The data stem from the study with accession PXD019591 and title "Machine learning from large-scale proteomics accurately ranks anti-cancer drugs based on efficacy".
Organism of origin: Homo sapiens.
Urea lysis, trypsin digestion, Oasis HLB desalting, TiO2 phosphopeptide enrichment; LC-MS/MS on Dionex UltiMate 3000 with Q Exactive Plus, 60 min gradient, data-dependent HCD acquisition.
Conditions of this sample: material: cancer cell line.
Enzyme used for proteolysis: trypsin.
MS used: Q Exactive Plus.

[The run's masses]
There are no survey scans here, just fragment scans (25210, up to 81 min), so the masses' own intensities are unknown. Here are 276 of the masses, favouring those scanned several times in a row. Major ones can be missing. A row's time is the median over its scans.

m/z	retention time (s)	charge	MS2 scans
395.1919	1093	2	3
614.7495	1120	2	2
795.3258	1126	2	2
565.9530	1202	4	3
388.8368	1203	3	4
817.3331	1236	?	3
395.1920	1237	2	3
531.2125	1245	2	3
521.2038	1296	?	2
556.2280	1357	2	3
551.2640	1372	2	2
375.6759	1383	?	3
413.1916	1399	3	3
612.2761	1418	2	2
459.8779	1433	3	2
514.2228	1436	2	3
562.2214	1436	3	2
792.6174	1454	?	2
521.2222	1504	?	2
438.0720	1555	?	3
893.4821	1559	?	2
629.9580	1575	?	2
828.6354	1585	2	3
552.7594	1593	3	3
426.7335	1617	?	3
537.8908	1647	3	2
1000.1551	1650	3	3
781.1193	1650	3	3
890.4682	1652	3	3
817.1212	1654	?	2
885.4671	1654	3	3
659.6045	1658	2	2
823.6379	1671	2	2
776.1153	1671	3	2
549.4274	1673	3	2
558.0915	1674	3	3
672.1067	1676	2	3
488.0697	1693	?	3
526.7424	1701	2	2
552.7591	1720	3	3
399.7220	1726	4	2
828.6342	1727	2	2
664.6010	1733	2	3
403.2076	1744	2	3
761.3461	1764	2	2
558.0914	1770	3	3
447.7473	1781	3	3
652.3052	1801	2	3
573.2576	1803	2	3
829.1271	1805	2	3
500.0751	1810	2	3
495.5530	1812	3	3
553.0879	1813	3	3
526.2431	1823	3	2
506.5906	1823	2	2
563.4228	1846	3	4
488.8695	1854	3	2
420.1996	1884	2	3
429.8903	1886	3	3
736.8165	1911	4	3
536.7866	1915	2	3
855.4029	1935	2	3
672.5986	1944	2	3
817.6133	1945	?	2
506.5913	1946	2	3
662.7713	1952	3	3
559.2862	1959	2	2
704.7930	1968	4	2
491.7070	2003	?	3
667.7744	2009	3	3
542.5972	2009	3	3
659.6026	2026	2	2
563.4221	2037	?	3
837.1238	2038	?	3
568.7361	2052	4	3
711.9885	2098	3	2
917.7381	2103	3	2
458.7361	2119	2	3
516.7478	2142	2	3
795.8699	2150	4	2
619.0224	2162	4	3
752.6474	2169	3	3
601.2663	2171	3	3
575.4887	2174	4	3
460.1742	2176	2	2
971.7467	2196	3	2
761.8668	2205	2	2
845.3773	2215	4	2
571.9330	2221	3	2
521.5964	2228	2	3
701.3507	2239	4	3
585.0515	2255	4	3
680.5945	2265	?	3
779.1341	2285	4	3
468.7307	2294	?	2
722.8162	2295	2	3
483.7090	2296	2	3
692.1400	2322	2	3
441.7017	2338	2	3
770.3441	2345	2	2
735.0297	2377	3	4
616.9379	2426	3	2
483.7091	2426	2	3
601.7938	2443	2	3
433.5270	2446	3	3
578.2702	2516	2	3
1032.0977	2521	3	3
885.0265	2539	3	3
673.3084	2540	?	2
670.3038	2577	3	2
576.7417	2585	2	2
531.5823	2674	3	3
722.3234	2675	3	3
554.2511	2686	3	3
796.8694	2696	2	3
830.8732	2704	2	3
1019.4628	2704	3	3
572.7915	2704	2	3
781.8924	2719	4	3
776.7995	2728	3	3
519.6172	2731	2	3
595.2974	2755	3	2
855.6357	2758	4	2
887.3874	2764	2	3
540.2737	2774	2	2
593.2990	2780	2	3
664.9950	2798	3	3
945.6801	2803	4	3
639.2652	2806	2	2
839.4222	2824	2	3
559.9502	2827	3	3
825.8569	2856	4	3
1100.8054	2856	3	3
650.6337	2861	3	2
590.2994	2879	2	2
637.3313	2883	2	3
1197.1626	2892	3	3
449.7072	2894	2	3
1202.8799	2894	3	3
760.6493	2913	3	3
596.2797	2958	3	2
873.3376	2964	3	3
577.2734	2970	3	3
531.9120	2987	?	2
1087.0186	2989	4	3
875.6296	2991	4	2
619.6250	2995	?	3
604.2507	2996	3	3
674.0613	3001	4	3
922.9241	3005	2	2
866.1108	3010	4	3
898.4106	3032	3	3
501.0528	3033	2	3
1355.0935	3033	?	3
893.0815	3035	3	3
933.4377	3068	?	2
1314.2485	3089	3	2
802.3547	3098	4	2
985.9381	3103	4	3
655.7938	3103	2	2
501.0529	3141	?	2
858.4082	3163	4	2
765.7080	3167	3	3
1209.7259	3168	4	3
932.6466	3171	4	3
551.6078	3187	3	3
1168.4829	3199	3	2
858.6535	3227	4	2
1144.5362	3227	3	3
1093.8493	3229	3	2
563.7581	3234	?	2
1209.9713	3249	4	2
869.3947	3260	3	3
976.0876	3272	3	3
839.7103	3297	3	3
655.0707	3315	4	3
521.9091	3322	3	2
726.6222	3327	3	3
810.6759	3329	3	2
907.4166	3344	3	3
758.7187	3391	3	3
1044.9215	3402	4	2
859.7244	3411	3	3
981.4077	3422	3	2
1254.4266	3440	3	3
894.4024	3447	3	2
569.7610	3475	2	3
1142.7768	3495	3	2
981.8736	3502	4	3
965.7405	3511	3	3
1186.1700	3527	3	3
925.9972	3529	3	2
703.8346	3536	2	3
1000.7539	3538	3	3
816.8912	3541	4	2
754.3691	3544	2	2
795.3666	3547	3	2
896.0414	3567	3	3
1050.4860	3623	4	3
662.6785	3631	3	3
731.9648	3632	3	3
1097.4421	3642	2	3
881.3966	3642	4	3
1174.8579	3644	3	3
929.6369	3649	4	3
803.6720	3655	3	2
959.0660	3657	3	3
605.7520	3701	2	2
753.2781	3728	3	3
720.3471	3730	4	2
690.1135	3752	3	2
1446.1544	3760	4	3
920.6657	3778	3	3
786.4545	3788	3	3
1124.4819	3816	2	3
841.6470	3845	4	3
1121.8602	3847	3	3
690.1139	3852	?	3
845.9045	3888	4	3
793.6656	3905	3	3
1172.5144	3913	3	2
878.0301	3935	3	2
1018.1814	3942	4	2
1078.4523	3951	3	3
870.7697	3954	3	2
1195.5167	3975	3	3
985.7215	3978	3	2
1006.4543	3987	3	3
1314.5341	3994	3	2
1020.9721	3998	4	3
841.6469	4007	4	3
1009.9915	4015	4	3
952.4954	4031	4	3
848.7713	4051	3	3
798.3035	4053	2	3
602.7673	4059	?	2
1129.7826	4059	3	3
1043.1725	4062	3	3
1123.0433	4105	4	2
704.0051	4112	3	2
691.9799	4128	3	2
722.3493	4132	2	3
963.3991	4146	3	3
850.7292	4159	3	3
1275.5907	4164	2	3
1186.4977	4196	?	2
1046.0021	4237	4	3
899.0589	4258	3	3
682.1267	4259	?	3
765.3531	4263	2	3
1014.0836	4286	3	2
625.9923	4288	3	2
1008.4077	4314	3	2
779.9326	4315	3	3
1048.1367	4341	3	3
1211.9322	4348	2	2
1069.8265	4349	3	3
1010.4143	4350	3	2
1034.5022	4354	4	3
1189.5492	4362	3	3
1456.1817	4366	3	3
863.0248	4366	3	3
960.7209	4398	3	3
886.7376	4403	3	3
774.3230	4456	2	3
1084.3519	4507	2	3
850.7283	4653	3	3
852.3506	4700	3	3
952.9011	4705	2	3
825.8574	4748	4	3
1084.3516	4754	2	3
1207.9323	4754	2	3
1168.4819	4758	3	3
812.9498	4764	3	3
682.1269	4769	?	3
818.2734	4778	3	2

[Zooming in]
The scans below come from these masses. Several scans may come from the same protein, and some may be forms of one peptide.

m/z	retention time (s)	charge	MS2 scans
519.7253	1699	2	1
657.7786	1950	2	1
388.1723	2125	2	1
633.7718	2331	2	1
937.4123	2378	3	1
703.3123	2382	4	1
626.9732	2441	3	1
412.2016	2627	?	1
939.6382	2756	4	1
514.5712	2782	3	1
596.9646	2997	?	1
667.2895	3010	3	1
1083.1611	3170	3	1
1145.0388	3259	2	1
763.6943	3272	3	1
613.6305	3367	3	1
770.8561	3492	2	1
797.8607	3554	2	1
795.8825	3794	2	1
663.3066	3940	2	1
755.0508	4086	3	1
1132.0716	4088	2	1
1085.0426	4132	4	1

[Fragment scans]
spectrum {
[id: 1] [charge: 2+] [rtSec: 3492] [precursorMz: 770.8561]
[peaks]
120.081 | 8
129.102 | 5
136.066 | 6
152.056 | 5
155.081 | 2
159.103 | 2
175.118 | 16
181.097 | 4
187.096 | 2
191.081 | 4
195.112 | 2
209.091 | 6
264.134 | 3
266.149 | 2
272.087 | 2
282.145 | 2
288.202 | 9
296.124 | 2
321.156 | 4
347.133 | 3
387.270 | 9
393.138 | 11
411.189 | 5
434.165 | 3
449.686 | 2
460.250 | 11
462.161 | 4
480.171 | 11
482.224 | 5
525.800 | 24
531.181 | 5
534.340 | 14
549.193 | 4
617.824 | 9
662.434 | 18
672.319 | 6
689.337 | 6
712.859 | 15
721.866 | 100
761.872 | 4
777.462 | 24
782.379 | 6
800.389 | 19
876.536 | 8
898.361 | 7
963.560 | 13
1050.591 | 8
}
Best hit: (-17.03)-QPS(+79.97)DSSVDKFVLR
Probability: 0.98
Annotation:
175.118 → y1+
288.202 → y2+
387.270 → y3+
534.340 → y4+
662.434 → y5+
777.462 → y6+
876.536 → y7+
963.560 → y8+
1050.591 → y9+
525.800 → y9++
209.091 → b2+
617.824 → y11-H3PO4++
191.081 → b2-H2O+
393.138 → b4-H3PO4+
480.171 → b5-H3PO4+
181.097 → a2+
721.866 → precursor-H3PO4++
120.081 → immonium F

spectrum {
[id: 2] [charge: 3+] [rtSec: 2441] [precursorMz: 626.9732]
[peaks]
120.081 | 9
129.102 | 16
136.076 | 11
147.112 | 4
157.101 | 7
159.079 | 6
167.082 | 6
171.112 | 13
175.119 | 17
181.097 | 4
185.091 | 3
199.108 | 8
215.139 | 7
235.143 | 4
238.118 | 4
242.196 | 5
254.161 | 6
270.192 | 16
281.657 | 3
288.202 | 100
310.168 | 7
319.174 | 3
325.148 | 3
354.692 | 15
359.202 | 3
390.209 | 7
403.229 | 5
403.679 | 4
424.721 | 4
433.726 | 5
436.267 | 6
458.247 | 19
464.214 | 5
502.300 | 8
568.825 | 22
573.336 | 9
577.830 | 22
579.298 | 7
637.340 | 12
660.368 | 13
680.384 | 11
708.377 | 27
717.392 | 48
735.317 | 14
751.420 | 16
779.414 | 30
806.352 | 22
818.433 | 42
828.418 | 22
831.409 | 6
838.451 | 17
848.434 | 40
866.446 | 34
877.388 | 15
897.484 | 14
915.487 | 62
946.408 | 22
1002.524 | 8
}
Best hit: RLPS(+79.97)GSGAASPTGSAVDIR
Probability: 0.60
Could also be: RLPSGS(+79.97)GAASPTGSAVDIR - 0.40
The site of the modification is ambiguous.
Annotation under the best match:
175.119 → y1+
288.202 → y2+
403.229 → y3+
502.300 → y4+
573.336 → y5+
660.368 → y6+
717.392 → y7+
818.433 → y8+
915.487 → y9+
458.247 → y9++
1002.524 → y10+
270.192 → b2+
735.317 → b7+
806.352 → b8+
403.679 → b8++
877.388 → b9+
897.484 → y9-H2O+
436.267 → b4-H3PO4+
637.340 → b7-H3PO4+
319.174 → b7-H3PO4++
708.377 → b8-H3PO4+
354.692 → b8-H3PO4++
779.414 → b9-H3PO4+
390.209 → b9-H3PO4++
866.446 → b10-H3PO4+
946.408 → b10-H2O+
433.726 → b10-H3PO4++
242.196 → a2+
167.082 → internal SP-H2O
171.112 → internal AV
181.097 → internal PT-H2O
185.091 → internal SP
199.108 → internal PT

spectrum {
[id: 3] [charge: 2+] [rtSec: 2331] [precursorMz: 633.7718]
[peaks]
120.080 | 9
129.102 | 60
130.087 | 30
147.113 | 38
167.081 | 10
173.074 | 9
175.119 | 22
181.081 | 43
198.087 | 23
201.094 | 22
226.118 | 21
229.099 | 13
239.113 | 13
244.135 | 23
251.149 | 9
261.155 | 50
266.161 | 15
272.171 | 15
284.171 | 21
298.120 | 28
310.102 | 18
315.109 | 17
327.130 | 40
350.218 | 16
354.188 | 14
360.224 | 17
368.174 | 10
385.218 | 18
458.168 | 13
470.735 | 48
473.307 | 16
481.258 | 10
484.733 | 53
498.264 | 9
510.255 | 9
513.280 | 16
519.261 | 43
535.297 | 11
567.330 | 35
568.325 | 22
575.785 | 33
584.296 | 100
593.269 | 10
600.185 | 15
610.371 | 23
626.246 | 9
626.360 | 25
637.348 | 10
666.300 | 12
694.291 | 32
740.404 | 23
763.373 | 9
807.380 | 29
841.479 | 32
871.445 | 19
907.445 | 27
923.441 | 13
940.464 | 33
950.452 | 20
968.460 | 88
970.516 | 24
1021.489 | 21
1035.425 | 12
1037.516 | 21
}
Best hit: MPS(+79.97)MNIQTHK
Probability: 0.99
Annotation:
147.113 → y1+
284.171 → y2+
385.218 → y3+
513.280 → y4+
626.360 → y5+
740.404 → y6+
871.445 → y7+
229.099 → b2+
129.102 → y1-H2O+
130.087 → y1-NH3+
266.161 → y2-H2O+
940.464 → y8-H3PO4+
470.735 → y8-H3PO4++
1037.516 → y9-H3PO4+
519.261 → y9-H3PO4++
298.120 → b3-H3PO4+

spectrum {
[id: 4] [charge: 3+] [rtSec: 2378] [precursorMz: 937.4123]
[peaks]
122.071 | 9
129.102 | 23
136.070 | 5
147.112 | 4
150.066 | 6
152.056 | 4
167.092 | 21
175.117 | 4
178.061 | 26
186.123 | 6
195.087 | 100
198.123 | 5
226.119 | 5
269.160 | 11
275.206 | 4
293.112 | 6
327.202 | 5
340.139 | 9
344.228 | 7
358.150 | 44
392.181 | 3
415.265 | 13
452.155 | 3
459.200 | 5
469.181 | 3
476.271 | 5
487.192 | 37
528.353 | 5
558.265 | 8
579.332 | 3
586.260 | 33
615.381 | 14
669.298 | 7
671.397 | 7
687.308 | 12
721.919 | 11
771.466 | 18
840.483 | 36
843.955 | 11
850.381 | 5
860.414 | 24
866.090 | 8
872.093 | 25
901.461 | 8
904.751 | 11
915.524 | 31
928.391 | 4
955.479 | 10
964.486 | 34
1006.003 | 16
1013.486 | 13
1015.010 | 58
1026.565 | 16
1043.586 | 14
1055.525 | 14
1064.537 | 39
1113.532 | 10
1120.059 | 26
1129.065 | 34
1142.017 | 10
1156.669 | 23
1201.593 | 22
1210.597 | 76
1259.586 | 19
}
Best hit: GHYEVTGS(+79.97)DDETGKLQGSGVSLAS(+79.97)KK
Probability: 0.90
Could also be: GHYEVT(+79.97)GSDDETGKLQGSGVSLAS(+79.97)KK - 0.05
The site of the modification is ambiguous.
Annotation under the best match:
147.112 → y1+
275.206 → y2+
195.087 → b2+
358.150 → b3+
487.192 → b4+
586.260 → b5+
687.308 → b6+
129.102 → y1-H2O+
344.228 → y3-H3PO4+
415.265 → y4-H3PO4+
528.353 → y5-H3PO4+
615.381 → y6-H3PO4+
771.466 → y8-H3PO4+
915.524 → y10-H3PO4+
1043.586 → y11-H3PO4+
1156.669 → y12-H3PO4+
671.397 → y14-H3PO4++
721.919 → y15-H3PO4++
843.955 → y17-H3PO4++
901.461 → y18-H3PO4++
1113.532 → y22-H3PO4++
1259.586 → y24-H3PO4++
340.139 → b3-H2O+
469.181 → b4-H2O+
669.298 → b6-H2O+
850.381 → b16-H3PO4++
167.092 → a2+
459.200 → a4+
558.265 → a5+
904.751 → precursor-H3PO4+++
186.123 → internal GK
293.112 → internal YE
392.181 → internal YEV

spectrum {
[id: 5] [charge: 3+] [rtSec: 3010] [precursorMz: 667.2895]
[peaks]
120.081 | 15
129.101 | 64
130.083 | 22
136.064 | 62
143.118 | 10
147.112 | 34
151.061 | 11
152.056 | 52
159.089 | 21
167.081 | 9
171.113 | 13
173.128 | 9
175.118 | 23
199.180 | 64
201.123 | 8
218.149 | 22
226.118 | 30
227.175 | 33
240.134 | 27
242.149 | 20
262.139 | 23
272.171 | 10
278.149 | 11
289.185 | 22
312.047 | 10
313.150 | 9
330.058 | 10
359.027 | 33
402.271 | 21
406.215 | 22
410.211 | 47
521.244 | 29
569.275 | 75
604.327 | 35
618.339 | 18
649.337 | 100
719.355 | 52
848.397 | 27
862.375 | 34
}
Best hit: LLS(+79.97)PQMSGEEEDSDLAAK
Probability: 0.70
Could also be: LLSPQMS(+79.97)GEEEDSDLAAK - 0.20
The site of the modification is ambiguous.
Annotation under the best match:
147.112 → y1+
218.149 → y2+
289.185 → y3+
402.271 → y4+
604.327 → y6+
719.355 → y7+
848.397 → y8+
227.175 → b2+
129.101 → y1-H2O+
201.123 → y2-NH3+
199.180 → a2+

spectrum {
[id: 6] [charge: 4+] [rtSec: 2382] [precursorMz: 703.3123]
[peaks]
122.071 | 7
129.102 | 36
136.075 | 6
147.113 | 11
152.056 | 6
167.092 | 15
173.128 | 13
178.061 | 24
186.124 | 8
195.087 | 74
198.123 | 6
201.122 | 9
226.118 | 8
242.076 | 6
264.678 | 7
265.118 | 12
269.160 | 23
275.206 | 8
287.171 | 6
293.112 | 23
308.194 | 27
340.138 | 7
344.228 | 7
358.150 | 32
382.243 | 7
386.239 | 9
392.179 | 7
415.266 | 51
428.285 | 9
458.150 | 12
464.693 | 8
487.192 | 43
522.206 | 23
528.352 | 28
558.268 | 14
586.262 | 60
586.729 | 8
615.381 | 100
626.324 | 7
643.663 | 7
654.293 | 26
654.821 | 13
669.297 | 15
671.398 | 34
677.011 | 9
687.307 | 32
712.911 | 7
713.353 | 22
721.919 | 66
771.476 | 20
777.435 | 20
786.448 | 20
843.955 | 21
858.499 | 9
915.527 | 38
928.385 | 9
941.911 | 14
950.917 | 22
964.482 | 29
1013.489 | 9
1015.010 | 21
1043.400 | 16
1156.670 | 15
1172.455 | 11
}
Same neutral mass as scan 4, in a different charge state and at about the same time. Recurring here: that scan's b2+, b3+, b4+, b5+, b6+, y1+ and y2+.
Best hit: GHYEVTGS(+79.97)DDETGKLQGSGVSLAS(+79.97)KK
Probability: 0.95
Annotation:
147.113 → y1+
275.206 → y2+
626.324 → y5+
713.353 → y6+
1013.489 → y10+
195.087 → b2+
358.150 → b3+
487.192 → b4+
586.262 → b5+
687.307 → b6+
129.102 → y1-H2O+
344.228 → y3-H3PO4+
415.266 → y4-H3PO4+
528.352 → y5-H3PO4+
264.678 → y5-H3PO4++
615.381 → y6-H3PO4+
308.194 → y6-H3PO4++
771.476 → y8-H3PO4+
386.239 → y8-H3PO4++
858.499 → y9-H3PO4+
915.527 → y10-H3PO4+
1156.670 → y12-H3PO4+
671.398 → y14-H3PO4++
721.919 → y15-H3PO4++
786.448 → y16-H3PO4++
843.955 → y17-H3PO4++
340.138 → b3-H2O+
669.297 → b6-H2O+
928.385 → b9-H3PO4+
464.693 → b9-H3PO4++
1043.400 → b10-H3PO4+
522.206 → b10-H3PO4++
1172.455 → b11-H3PO4+
586.729 → b11-H3PO4++
950.917 → b19-H3PO4++
167.092 → a2+
558.268 → a5+
173.128 → internal VT-CO
186.124 → internal GK
201.122 → internal VT
265.118 → internal YE-CO
269.160 → internal TGK-H2O
287.171 → internal TGK
293.112 → internal YE
392.179 → internal YEV
136.075 → immonium Y

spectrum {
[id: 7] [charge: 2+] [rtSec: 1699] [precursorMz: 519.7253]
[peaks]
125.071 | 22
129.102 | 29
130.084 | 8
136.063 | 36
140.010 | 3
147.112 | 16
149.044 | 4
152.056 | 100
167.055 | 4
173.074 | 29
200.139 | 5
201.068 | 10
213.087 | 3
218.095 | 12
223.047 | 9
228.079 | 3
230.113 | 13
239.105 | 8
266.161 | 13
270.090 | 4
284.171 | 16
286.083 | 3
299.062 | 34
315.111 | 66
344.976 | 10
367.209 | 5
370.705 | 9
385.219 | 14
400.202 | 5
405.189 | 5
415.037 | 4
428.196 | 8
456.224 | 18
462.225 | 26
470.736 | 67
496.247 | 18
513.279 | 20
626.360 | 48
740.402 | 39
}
Against scan 3, this peptide measures about 228.09 Da lighter. The peaks in common include scan 3's y1+, y2+, y3+, y4+, y5+ and y6+.
Best hit: S(+79.97)MNIQTHK
Probability: 0.99
Annotation:
147.112 → y1+
284.171 → y2+
385.219 → y3+
513.279 → y4+
626.360 → y5+
740.402 → y6+
370.705 → y6++
129.102 → y1-H2O+
130.084 → y1-NH3+
266.161 → y2-H2O+
367.209 → y3-H2O+
496.247 → y4-NH3+
201.068 → b2-H3PO4+
315.111 → b3-H3PO4+
428.196 → b4-H3PO4+
140.010 → a1+
470.736 → precursor-H3PO4++
230.113 → internal QT

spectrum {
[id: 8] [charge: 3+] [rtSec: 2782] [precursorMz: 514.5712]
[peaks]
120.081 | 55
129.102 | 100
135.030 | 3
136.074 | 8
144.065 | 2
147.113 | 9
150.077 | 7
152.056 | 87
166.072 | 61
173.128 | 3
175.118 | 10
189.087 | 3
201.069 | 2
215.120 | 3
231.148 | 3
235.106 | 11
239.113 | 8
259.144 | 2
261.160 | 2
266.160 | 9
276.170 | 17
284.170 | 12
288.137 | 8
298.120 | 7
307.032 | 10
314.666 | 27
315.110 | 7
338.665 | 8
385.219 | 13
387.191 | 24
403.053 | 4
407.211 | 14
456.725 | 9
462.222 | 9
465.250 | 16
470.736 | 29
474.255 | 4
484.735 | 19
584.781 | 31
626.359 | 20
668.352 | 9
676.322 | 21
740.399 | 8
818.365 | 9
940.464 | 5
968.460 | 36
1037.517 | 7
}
Against scan 3, this peptide measures about 275.16 Da heavier. Recurring here: that scan's y1+, y2+, y3+, y5+ and y6+.
Best hit: FKMPS(+79.97)MNIQTHK
Probability: 0.99
Annotation:
147.113 → y1+
284.170 → y2+
385.219 → y3+
626.359 → y5+
740.399 → y6+
276.170 → b2+
407.211 → b3+
129.102 → y1-H2O+
266.160 → y2-H2O+
940.464 → y8-H3PO4+
470.736 → y8-H3PO4++
1037.517 → y9-H3PO4+
584.781 → y10-H3PO4++
259.144 → b2-NH3+
818.365 → b7-H3PO4+
120.081 → immonium F

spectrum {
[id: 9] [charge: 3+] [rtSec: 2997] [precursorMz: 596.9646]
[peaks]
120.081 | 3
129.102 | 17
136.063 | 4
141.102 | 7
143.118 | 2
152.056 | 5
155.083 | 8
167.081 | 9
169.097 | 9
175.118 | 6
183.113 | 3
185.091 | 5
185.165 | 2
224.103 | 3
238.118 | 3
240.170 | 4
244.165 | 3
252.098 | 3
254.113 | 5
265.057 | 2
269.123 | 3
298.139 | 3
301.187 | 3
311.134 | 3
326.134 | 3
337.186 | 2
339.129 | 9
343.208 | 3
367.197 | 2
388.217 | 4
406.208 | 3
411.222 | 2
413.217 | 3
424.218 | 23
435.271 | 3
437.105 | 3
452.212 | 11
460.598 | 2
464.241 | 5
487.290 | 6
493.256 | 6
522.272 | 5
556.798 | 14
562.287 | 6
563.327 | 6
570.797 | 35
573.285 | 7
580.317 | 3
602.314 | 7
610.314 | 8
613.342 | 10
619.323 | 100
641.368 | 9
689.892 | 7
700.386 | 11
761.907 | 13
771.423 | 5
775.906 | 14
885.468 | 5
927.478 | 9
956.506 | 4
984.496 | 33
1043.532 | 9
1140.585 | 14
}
Best hit: APS(+79.97)LDIKGPEVDVSGPK
Probability: 0.99
Annotation:
244.165 → y2+
301.187 → y3+
388.217 → y4+
487.290 → y5+
602.314 → y6+
927.478 → y9+
464.241 → y9++
984.496 → y10+
556.798 → y11++
613.342 → y12++
573.285 → y16+++
169.097 → b2+
129.102 → y1-H2O+
761.907 → y15-H3PO4++
238.118 → b3-H3PO4+
141.102 → a2+

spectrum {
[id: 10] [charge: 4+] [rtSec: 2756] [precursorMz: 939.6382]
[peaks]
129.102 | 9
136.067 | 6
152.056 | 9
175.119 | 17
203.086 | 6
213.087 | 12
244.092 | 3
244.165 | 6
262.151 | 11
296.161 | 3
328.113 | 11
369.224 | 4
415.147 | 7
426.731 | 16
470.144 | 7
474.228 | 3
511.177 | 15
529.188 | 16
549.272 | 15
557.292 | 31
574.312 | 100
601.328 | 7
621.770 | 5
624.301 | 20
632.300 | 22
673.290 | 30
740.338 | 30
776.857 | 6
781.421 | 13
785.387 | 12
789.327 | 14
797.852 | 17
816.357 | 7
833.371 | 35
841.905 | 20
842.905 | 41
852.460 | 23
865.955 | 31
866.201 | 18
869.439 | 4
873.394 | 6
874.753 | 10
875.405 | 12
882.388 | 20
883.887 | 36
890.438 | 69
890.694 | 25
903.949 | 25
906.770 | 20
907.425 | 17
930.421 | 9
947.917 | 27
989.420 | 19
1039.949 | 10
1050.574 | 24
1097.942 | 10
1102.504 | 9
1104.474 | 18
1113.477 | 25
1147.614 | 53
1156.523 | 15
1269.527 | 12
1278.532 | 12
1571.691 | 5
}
Best hit: DPDSNPYSLLDNTESDQTADTDASESHHS(+79.97)TNRR
Probability: 0.25
Could also be: DPDSNPYSLLDNTESDQTADTDASES(+79.97)HHSTNRR - 0.25; DPDSNPYSLLDNTESDQTADTDAS(+79.97)ESHHSTNRR - 0.20; DPDSNPYSLLDNTESDQTADTDASESHHST(+79.97)NRR - 0.15
The site of the modification is ambiguous.
Annotation under the best match:
175.119 → y1+
789.327 → y13++
1097.942 → y19++
213.087 → b2+
328.113 → b3+
415.147 → b4+
529.188 → b5+
989.420 → b9+
1102.504 → b10+
632.300 → y11-H3PO4++
740.338 → y13-H3PO4++
797.852 → y14-H3PO4++
833.371 → y15-H3PO4++
883.887 → y16-H3PO4++
947.917 → y17-H3PO4++
1113.477 → y20-H3PO4++
1278.532 → y23-H3PO4++
511.177 → b5-H2O+

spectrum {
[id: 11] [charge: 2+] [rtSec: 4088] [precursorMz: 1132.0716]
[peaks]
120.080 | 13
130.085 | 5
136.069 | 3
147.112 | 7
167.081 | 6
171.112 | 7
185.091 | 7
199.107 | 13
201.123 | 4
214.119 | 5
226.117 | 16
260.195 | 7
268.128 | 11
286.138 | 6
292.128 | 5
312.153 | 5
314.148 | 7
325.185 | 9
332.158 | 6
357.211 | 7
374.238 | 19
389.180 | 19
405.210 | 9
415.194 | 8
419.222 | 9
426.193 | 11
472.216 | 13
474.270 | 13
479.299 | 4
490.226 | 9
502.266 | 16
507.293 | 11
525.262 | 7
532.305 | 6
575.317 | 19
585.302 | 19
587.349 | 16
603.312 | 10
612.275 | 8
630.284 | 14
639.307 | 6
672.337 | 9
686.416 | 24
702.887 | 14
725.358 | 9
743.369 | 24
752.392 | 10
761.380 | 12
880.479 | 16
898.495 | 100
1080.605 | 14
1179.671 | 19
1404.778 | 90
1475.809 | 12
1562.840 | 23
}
Best hit: TPSFGISAPQVS(+79.97)IPDVNVNLK
Probability: 0.99
Annotation:
147.112 → y1+
260.195 → y2+
374.238 → y3+
587.349 → y5+
686.416 → y6+
898.495 → y8+
199.107 → b2+
286.138 → b3+
490.226 → b5+
603.312 → b6+
761.380 → b8+
130.085 → y1-NH3+
357.211 → y3-NH3+
880.479 → y8-H2O+
1080.605 → y10-H3PO4+
1179.671 → y11-H3PO4+
1404.778 → y13-H3PO4+
702.887 → y13-H3PO4++
1475.809 → y14-H3PO4+
1562.840 → y15-H3PO4+
268.128 → b3-H2O+
415.194 → b4-H2O+
472.216 → b5-H2O+
585.302 → b6-H2O+
672.337 → b7-H2O+
743.369 → b8-H2O+
171.112 → a2+
575.317 → a6+
167.081 → internal PS-H2O
185.091 → internal PS
201.123 → internal IS
214.119 → internal VN
226.117 → internal PQ
292.128 → internal SFG
312.153 → internal PDV
314.148 → internal PSF-H2O
325.185 → internal PQV
332.158 → internal PSF
389.180 → internal PSFG
405.210 → internal SFGI
426.193 → internal PDVN
502.266 → internal PSFGI
525.262 → internal PDVNV
639.307 → internal PDVNVN
120.080 → immonium F

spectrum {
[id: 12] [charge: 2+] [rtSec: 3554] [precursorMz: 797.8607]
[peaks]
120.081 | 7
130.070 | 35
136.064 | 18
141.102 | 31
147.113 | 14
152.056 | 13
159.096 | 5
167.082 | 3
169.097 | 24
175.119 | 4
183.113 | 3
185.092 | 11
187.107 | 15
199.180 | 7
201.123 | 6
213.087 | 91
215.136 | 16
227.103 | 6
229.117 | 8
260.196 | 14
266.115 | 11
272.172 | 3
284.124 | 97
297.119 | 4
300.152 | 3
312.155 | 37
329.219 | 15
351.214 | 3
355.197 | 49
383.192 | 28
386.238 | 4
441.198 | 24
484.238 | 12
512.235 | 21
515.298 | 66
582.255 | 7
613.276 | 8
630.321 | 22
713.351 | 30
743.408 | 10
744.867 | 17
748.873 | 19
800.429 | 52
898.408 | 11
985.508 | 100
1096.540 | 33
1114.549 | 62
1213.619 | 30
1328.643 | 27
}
Best hit: APDVEGQGLDWS(+79.97)LK
Probability: 0.99
Annotation:
147.113 → y1+
260.196 → y2+
613.276 → y4+
898.408 → y7+
169.097 → b2+
284.124 → b3+
383.192 → b4+
512.235 → b5+
329.219 → y3-H3PO4+
515.298 → y4-H3PO4+
630.321 → y5-H3PO4+
743.408 → y6-H3PO4+
800.429 → y7-H3PO4+
441.198 → y7-NH3++
985.508 → y9-H3PO4+
1114.549 → y10-H3PO4+
1213.619 → y11-H3PO4+
1328.643 → y12-H3PO4+
713.351 → y13-H3PO4++
266.115 → b3-H2O+
141.102 → a2+
355.197 → a4+
484.238 → a5+
748.873 → precursor-H3PO4++
185.092 → internal PD-CO
201.123 → internal VE-CO
213.087 → internal PD
229.117 → internal VE
312.155 → internal PDV

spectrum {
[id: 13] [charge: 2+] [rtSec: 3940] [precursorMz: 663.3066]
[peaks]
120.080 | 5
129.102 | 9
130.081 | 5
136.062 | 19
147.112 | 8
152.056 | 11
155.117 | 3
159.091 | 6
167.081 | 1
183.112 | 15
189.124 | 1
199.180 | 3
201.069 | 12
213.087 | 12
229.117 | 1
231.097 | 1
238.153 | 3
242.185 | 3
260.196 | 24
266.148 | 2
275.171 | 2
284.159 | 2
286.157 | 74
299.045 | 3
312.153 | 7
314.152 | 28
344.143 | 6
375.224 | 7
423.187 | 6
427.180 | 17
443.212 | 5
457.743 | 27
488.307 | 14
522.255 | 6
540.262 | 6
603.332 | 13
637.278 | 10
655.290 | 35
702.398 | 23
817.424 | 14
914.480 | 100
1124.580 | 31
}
Best hit: MS(+79.97)LPDVDLDLK
Probability: 0.99
Annotation:
147.112 → y1+
260.196 → y2+
375.224 → y3+
488.307 → y4+
603.332 → y5+
702.398 → y6+
817.424 → y7+
914.480 → y8+
457.743 → y8++
299.045 → b2+
129.102 → y1-H2O+
242.185 → y2-H2O+
201.069 → b2-H3PO4+
314.152 → b3-H3PO4+
213.087 → internal PD
229.117 → internal DL
312.153 → internal PDV
344.143 → internal DLD
427.180 → internal PDVD
443.212 → internal DVDL
540.262 → internal PDVDL
655.290 → internal PDVDLD

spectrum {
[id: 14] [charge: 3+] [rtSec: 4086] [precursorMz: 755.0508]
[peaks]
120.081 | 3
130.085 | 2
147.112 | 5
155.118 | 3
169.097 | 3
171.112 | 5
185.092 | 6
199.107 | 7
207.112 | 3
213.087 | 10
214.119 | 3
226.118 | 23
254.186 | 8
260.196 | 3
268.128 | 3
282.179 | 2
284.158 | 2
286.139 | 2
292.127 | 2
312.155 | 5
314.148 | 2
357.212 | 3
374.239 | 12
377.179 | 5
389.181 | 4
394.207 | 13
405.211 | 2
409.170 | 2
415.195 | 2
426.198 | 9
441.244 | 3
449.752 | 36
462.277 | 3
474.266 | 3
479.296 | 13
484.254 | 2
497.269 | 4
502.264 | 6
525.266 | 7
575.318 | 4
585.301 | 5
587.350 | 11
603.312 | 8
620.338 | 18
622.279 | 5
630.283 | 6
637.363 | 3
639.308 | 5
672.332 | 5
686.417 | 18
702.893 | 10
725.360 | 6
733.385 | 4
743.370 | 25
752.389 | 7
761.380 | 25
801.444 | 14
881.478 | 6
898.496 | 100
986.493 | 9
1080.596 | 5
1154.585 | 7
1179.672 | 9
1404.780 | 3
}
Same neutral mass as scan 11, at another charge and at about the same time. Shared peaks include scan 11's b6+, b8+, y1+, y2+, y3+, y5+, y6+ and y8+.
Best hit: TPSFGISAPQVS(+79.97)IPDVNVNLK
Probability: 0.99
Annotation:
147.112 → y1+
260.196 → y2+
374.239 → y3+
587.350 → y5+
686.417 → y6+
801.444 → y7+
898.496 → y8+
449.752 → y8++
199.107 → b2+
286.139 → b3+
603.312 → b6+
761.380 → b8+
986.493 → b10+
130.085 → y1-NH3+
357.212 → y3-NH3+
881.478 → y8-NH3+
1080.596 → y10-H3PO4+
1179.672 → y11-H3PO4+
1404.780 → y13-H3PO4+
702.893 → y13-H3PO4++
268.128 → b3-H2O+
415.195 → b4-H2O+
585.301 → b6-H2O+
672.332 → b7-H2O+
743.370 → b8-H2O+
1154.585 → b12-H3PO4+
171.112 → a2+
575.318 → a6+
733.385 → a8+
169.097 → internal AP
185.092 → internal PS
213.087 → internal PD
214.119 → internal VN
226.118 → internal PQ
292.127 → internal SFG
312.155 → internal PDV
389.181 → internal PSFG
405.211 → internal SFGI
426.198 → internal PDVN
441.244 → internal NVNL
502.264 → internal PSFGI
525.266 → internal PDVNV
639.308 → internal PDVNVN
120.081 → immonium F

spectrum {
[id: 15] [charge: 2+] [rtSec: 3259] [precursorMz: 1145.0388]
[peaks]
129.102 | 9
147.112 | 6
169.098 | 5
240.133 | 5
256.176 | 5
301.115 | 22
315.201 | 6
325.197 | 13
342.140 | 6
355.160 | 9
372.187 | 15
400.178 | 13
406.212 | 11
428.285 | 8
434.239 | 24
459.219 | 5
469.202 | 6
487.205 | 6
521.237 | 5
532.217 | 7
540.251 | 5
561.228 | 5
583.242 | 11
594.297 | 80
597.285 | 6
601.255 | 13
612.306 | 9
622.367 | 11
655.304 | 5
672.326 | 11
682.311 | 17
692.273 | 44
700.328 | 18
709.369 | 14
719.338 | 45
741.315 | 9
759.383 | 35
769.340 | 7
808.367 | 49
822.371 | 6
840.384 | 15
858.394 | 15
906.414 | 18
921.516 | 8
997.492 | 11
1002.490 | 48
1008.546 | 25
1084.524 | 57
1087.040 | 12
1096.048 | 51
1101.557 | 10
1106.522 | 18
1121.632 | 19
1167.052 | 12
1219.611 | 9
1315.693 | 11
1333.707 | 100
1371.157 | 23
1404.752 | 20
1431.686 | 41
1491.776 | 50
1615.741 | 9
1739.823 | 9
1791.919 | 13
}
Best hit: GGADVSGGVSAPDISLGEGHLS(+79.97)VK
Probability: 0.99
Annotation:
147.112 → y1+
906.414 → y8+
1106.522 → y10+
1219.611 → y11+
1431.686 → y13+
301.115 → b4+
400.178 → b5+
601.255 → b8+
700.328 → b9+
858.394 → b11+
129.102 → y1-H2O+
315.201 → y3-H3PO4+
428.285 → y4-H3PO4+
622.367 → y6-H3PO4+
921.516 → y9-H3PO4+
1008.546 → y10-H3PO4+
1121.632 → y11-H3PO4+
1333.707 → y13-H3PO4+
1404.752 → y14-H3PO4+
1491.776 → y15-H3PO4+
1791.919 → y19-H3PO4+
469.202 → b6-H2O+
583.242 → b8-H2O+
682.311 → b9-H2O+
769.340 → b10-H2O+
840.384 → b11-H2O+
372.187 → a5+
672.326 → a9+
1096.048 → precursor-H3PO4++
169.098 → internal AP

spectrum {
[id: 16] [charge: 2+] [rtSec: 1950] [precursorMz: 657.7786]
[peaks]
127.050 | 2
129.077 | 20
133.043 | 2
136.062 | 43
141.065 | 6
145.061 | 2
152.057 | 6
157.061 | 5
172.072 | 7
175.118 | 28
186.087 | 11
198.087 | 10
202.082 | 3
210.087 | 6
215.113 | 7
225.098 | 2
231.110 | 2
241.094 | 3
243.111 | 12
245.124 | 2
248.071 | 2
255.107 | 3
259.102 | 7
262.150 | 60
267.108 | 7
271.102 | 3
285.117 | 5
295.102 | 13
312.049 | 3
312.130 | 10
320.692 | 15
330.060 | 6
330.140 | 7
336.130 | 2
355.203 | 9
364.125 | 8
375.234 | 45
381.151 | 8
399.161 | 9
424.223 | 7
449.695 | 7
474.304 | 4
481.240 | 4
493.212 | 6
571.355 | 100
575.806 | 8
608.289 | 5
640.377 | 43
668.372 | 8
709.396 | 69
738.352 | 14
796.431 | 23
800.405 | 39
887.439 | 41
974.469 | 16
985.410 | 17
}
Best hit: AGGGSSC(+57.02)S(+79.97)PVLSR
Probability: 0.99
Annotation:
175.118 → y1+
262.150 → y2+
375.234 → y3+
474.304 → y4+
571.355 → y5+
738.352 → y6+
449.695 → y7++
985.410 → y8+
493.212 → y8++
186.087 → b3+
243.111 → b4+
330.140 → b5+
245.124 → y2-NH3+
640.377 → y6-H3PO4+
320.692 → y6-H3PO4++
800.405 → y7-H3PO4+
887.439 → y8-H3PO4+
974.469 → y9-H3PO4+
225.098 → b4-H2O+
312.130 → b5-H2O+
399.161 → b6-H2O+
215.113 → a4+
127.050 → internal GS-H2O
145.061 → internal GS
172.072 → internal GGG
202.082 → internal GGS
248.071 → internal SC(+57.02)
259.102 → internal GGGS
364.125 → internal S(+79.97)PV
133.043 → immonium C(cam)

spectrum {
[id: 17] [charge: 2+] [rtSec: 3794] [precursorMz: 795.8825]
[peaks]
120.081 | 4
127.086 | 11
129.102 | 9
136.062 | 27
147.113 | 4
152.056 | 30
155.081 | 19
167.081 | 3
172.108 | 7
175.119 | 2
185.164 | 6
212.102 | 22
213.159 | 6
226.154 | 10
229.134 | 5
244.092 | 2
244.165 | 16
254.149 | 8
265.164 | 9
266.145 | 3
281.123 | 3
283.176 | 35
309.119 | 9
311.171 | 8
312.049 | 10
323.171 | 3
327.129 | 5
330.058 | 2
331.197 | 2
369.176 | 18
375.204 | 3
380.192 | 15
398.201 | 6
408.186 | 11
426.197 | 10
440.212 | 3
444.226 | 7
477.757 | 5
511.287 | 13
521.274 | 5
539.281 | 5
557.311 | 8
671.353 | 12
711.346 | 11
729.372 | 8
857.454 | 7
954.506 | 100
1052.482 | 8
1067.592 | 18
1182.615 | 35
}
Best hit: GPGVDLPSVNLS(+79.97)MPK
Probability: 0.99
Annotation:
147.113 → y1+
244.165 → y2+
375.204 → y3+
1052.482 → y9+
155.081 → b2+
212.102 → b3+
311.171 → b4+
426.197 → b5+
539.281 → b6+
129.102 → y1-H2O+
226.154 → y2-H2O+
444.226 → y4-H3PO4+
557.311 → y5-H3PO4+
671.353 → y6-H3PO4+
857.454 → y8-H3PO4+
954.506 → y9-H3PO4+
477.757 → y9-H3PO4++
1067.592 → y10-H3PO4+
1182.615 → y11-H3PO4+
408.186 → b5-H2O+
521.274 → b6-H2O+
127.086 → a2+
283.176 → a4+
398.201 → a5+
511.287 → a6+
254.149 → internal PGV
369.176 → internal PGVD

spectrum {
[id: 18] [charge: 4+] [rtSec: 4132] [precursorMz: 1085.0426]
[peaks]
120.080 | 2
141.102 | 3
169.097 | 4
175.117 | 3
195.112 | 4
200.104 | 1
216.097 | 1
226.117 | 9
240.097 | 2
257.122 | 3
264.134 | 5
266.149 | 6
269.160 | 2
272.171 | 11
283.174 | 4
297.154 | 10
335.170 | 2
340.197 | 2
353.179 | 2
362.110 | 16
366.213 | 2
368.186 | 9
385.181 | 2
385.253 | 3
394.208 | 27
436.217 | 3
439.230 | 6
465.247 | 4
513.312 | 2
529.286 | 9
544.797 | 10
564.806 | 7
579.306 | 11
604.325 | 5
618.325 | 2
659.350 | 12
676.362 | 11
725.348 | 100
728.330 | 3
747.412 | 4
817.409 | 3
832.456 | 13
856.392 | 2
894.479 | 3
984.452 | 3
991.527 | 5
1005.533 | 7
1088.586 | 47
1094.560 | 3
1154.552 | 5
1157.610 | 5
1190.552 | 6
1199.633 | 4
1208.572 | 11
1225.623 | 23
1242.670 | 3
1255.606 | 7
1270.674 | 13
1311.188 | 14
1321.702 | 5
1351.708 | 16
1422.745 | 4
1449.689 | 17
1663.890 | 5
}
Best hit: unknown

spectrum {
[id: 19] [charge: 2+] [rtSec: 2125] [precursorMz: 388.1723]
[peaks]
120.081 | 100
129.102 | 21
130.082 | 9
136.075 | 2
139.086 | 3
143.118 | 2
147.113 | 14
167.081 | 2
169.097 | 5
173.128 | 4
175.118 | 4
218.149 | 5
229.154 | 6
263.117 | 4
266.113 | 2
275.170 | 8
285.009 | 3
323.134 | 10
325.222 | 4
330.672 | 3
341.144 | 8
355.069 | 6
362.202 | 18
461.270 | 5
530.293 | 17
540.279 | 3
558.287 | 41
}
Best hit: FS(+79.97)VSGAK
Probability: 0.99
Annotation:
147.113 → y1+
218.149 → y2+
275.170 → y3+
362.202 → y4+
461.270 → y5+
129.102 → y1-H2O+
530.293 → y6-H3PO4+
120.081 → immonium F

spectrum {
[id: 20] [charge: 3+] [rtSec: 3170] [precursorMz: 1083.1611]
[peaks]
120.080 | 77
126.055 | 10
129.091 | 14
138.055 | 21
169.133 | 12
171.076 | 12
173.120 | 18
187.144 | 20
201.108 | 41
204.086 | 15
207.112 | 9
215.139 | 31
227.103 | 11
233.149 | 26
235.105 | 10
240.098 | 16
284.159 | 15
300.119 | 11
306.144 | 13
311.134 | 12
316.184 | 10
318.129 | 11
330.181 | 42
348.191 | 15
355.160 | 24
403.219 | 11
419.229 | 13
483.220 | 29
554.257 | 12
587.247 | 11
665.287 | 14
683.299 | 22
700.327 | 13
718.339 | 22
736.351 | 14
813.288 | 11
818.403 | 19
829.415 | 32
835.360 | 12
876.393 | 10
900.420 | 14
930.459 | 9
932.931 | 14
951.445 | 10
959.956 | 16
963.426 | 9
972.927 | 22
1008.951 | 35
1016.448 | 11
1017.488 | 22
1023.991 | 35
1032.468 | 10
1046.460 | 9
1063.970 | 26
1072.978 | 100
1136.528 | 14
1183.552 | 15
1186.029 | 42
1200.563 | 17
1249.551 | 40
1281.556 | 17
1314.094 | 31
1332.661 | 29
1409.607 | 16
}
Best hit: LSFASETPLEKEPHS(+79.97)PADQPEQQAESTLT
Probability: 0.90
Annotation:
233.149 → y2+
1016.448 → y27+++
348.191 → b3+
419.229 → b4+
736.351 → b7+
1332.661 → b12+
951.445 → b17++
1008.951 → b18++
1072.978 → b19++
1186.029 → b21++
1314.094 → b23++
215.139 → y2-H2O+
316.184 → y3-H2O+
403.219 → y4-H2O+
330.181 → b3-H2O+
718.339 → b7-H2O+
818.403 → b15-H3PO4++
959.956 → b18-H3PO4++
1023.991 → b19-H3PO4++
1063.970 → b19-H2O++
227.103 → internal EP
300.119 → internal SET-H2O
306.144 → internal SFA
318.129 → internal SET
355.160 → internal QPE
483.220 → internal QPEQ
554.257 → internal PEQQA
683.299 → internal PEQQAE
120.080 → immonium F

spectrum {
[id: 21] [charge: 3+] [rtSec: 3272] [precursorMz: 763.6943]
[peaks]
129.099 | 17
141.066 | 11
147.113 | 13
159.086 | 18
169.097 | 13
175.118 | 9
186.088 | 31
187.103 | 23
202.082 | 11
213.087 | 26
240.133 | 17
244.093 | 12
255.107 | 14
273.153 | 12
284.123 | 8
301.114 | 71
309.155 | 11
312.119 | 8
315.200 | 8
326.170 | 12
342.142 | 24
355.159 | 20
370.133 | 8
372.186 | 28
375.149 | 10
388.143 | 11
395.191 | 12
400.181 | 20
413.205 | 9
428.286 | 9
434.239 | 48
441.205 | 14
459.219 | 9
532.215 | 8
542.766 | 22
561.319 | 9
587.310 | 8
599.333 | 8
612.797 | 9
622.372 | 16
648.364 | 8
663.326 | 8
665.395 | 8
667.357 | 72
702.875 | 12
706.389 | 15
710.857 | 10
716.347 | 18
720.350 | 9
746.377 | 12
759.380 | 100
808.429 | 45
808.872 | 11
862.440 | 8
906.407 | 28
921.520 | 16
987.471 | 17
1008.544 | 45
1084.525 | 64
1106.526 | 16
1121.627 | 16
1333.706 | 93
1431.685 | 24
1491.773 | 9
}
Same neutral mass as scan 15, at another charge and at about the same time. Shared peaks include that scan's b4+, b5+, y1+, y8+, y10+ and y13+.
Best hit: GGADVSGGVSAPDISLGEGHLS(+79.97)VK
Probability: 0.99
Annotation:
147.113 → y1+
663.326 → y5+
720.350 → y6+
906.407 → y8+
1106.526 → y10+
1431.685 → y13+
716.347 → y13++
186.088 → b3+
301.114 → b4+
400.181 → b5+
315.200 → y3-H3PO4+
428.286 → y4-H3PO4+
622.372 → y6-H3PO4+
808.429 → y8-H3PO4+
921.520 → y9-H3PO4+
1008.544 → y10-H3PO4+
1121.627 → y11-H3PO4+
561.319 → y11-H3PO4++
1333.706 → y13-H3PO4+
667.357 → y13-H3PO4++
702.875 → y14-H3PO4++
1491.773 → y15-H3PO4+
372.186 → a5+
169.097 → internal AP
202.082 → internal SGG
213.087 → internal PD
244.093 → internal GAD
284.123 → internal APD
326.170 → internal PDI
413.205 → internal PDIS

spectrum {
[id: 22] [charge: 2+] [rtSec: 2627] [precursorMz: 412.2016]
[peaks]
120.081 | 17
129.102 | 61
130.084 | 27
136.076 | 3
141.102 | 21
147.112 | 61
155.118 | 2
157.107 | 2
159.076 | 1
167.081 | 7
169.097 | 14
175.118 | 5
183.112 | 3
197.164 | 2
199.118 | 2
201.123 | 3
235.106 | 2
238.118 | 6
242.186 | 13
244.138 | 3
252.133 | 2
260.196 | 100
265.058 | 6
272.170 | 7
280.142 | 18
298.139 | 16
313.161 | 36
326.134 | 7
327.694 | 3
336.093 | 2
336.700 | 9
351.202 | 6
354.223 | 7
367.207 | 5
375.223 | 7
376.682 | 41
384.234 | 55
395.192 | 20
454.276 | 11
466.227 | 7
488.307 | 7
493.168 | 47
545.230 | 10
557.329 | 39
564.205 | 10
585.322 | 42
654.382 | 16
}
Best hit: APS(+79.97)LDIK
Probability: 0.99
Annotation:
147.112 → y1+
260.196 → y2+
375.223 → y3+
488.307 → y4+
376.682 → y6++
169.097 → b2+
336.093 → b3+
564.205 → b5+
129.102 → y1-H2O+
130.084 → y1-NH3+
242.186 → y2-H2O+
557.329 → y5-H3PO4+
654.382 → y6-H3PO4+
327.694 → y6-H3PO4++
238.118 → b3-H3PO4+
351.202 → b4-H3PO4+
466.227 → b5-H3PO4+
141.102 → a2+
265.058 → internal PS(+79.97)
493.168 → internal PS(+79.97)LD

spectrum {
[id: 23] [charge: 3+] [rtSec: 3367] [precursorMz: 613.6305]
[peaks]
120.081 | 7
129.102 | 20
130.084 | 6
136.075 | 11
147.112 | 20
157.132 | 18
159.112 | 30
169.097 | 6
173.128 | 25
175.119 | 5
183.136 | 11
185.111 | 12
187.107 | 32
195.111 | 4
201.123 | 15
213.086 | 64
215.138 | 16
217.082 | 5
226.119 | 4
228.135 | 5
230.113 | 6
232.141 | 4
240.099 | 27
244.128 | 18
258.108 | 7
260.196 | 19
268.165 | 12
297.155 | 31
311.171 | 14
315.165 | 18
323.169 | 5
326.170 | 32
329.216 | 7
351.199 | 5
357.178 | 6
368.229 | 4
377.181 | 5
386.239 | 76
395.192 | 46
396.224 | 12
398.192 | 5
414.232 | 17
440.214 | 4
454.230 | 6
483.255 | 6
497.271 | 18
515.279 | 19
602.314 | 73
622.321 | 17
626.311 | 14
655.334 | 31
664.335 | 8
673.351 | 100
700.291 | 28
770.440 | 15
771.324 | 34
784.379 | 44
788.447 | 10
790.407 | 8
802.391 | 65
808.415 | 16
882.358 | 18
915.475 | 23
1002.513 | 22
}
Best hit: VSVGAPDLSLEASEGS(+79.97)IK
Probability: 0.99
Annotation:
147.112 → y1+
260.196 → y2+
700.291 → y6+
771.324 → y7+
187.107 → b2+
414.232 → b5+
626.311 → b7+
129.102 → y1-H2O+
130.084 → y1-NH3+
329.216 → y3-H3PO4+
386.239 → y4-H3PO4+
515.279 → y5-H3PO4+
602.314 → y6-H3PO4+
673.351 → y7-H3PO4+
802.391 → y8-H3PO4+
882.358 → y8-H2O+
915.475 → y9-H3PO4+
1002.513 → y10-H3PO4+
664.335 → y13-H3PO4++
169.097 → b2-H2O+
268.165 → b3-H2O+
396.224 → b5-H2O+
808.415 → b9-H2O+
159.112 → a2+
173.128 → internal LS-CO
201.123 → internal LS
213.086 → internal PD
217.082 → internal SE
226.119 → internal GAP
228.135 → internal VGA
244.128 → internal SVG
315.165 → internal SVGA
326.170 → internal PDL

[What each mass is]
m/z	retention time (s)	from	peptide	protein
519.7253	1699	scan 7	S(+79.97)MNIQTHK	AHNAK
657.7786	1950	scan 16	AGGGSSC(+57.02)S(+79.97)PVLSR	HTT
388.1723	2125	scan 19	FS(+79.97)VSGAK	AHNAK
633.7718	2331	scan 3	MPS(+79.97)MNIQTHK	AHNAK
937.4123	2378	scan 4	GHYEVTGS(+79.97)DDETGKLQGSGVSLAS(+79.97)KK (site uncertain)	AHNAK
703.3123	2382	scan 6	GHYEVTGS(+79.97)DDETGKLQGSGVSLAS(+79.97)KK	AHNAK
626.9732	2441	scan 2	RLPS(+79.97)GSGAASPTGSAVDIR (site uncertain)	AHNAK
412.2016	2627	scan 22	APS(+79.97)LDIK	AHNAK
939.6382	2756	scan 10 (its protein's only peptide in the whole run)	DPDSNPYSLLDNTESDQTADTDASESHHS(+79.97)TNRR (site uncertain)	FXR1 (rests on one peptide)
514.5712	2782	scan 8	FKMPS(+79.97)MNIQTHK	AHNAK
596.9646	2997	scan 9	APS(+79.97)LDIKGPEVDVSGPK	AHNAK
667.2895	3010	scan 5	LLS(+79.97)PQMSGEEEDSDLAAK (site uncertain)	HTT
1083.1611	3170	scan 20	LSFASETPLEKEPHS(+79.97)PADQPEQQAESTLT	ZNF106
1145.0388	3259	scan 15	GGADVSGGVSAPDISLGEGHLS(+79.97)VK	AHNAK
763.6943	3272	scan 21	GGADVSGGVSAPDISLGEGHLS(+79.97)VK	AHNAK
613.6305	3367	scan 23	VSVGAPDLSLEASEGS(+79.97)IK	AHNAK
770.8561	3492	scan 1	(-17.03)-QPS(+79.97)DSSVDKFVLR	HTT
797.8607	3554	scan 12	APDVEGQGLDWS(+79.97)LK	AHNAK
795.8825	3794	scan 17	GPGVDLPSVNLS(+79.97)MPK	AHNAK
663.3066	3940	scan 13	MS(+79.97)LPDVDLDLK	AHNAK
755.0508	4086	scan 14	TPSFGISAPQVS(+79.97)IPDVNVNLK	AHNAK
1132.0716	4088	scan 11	TPSFGISAPQVS(+79.97)IPDVNVNLK	AHNAK
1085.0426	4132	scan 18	unknown	-

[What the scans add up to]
- Scans 1, 5 and 16: 3 peptides of Huntingtin (HTT, P42858). These scans cover residues 425-437, 638-650 and 1868-1885 of its 3142 residues.
- Scans 2, 3, 4, 6, 7, 8, 9, 11, 12, 13, 14, 15, 17, 19, 21, 22 and 23: 14 peptides of Neuroblast differentiation-associated protein AHNAK (AHNAK, Q09666). These scans cover residues 207-225, 439-445, 1067-1077, 1112-1125, 1567-1578, 3324-3340, 5184-5204, 5282-5296, 5385-5402, 5568-5591 and 5834-5859 of its 5890 residues.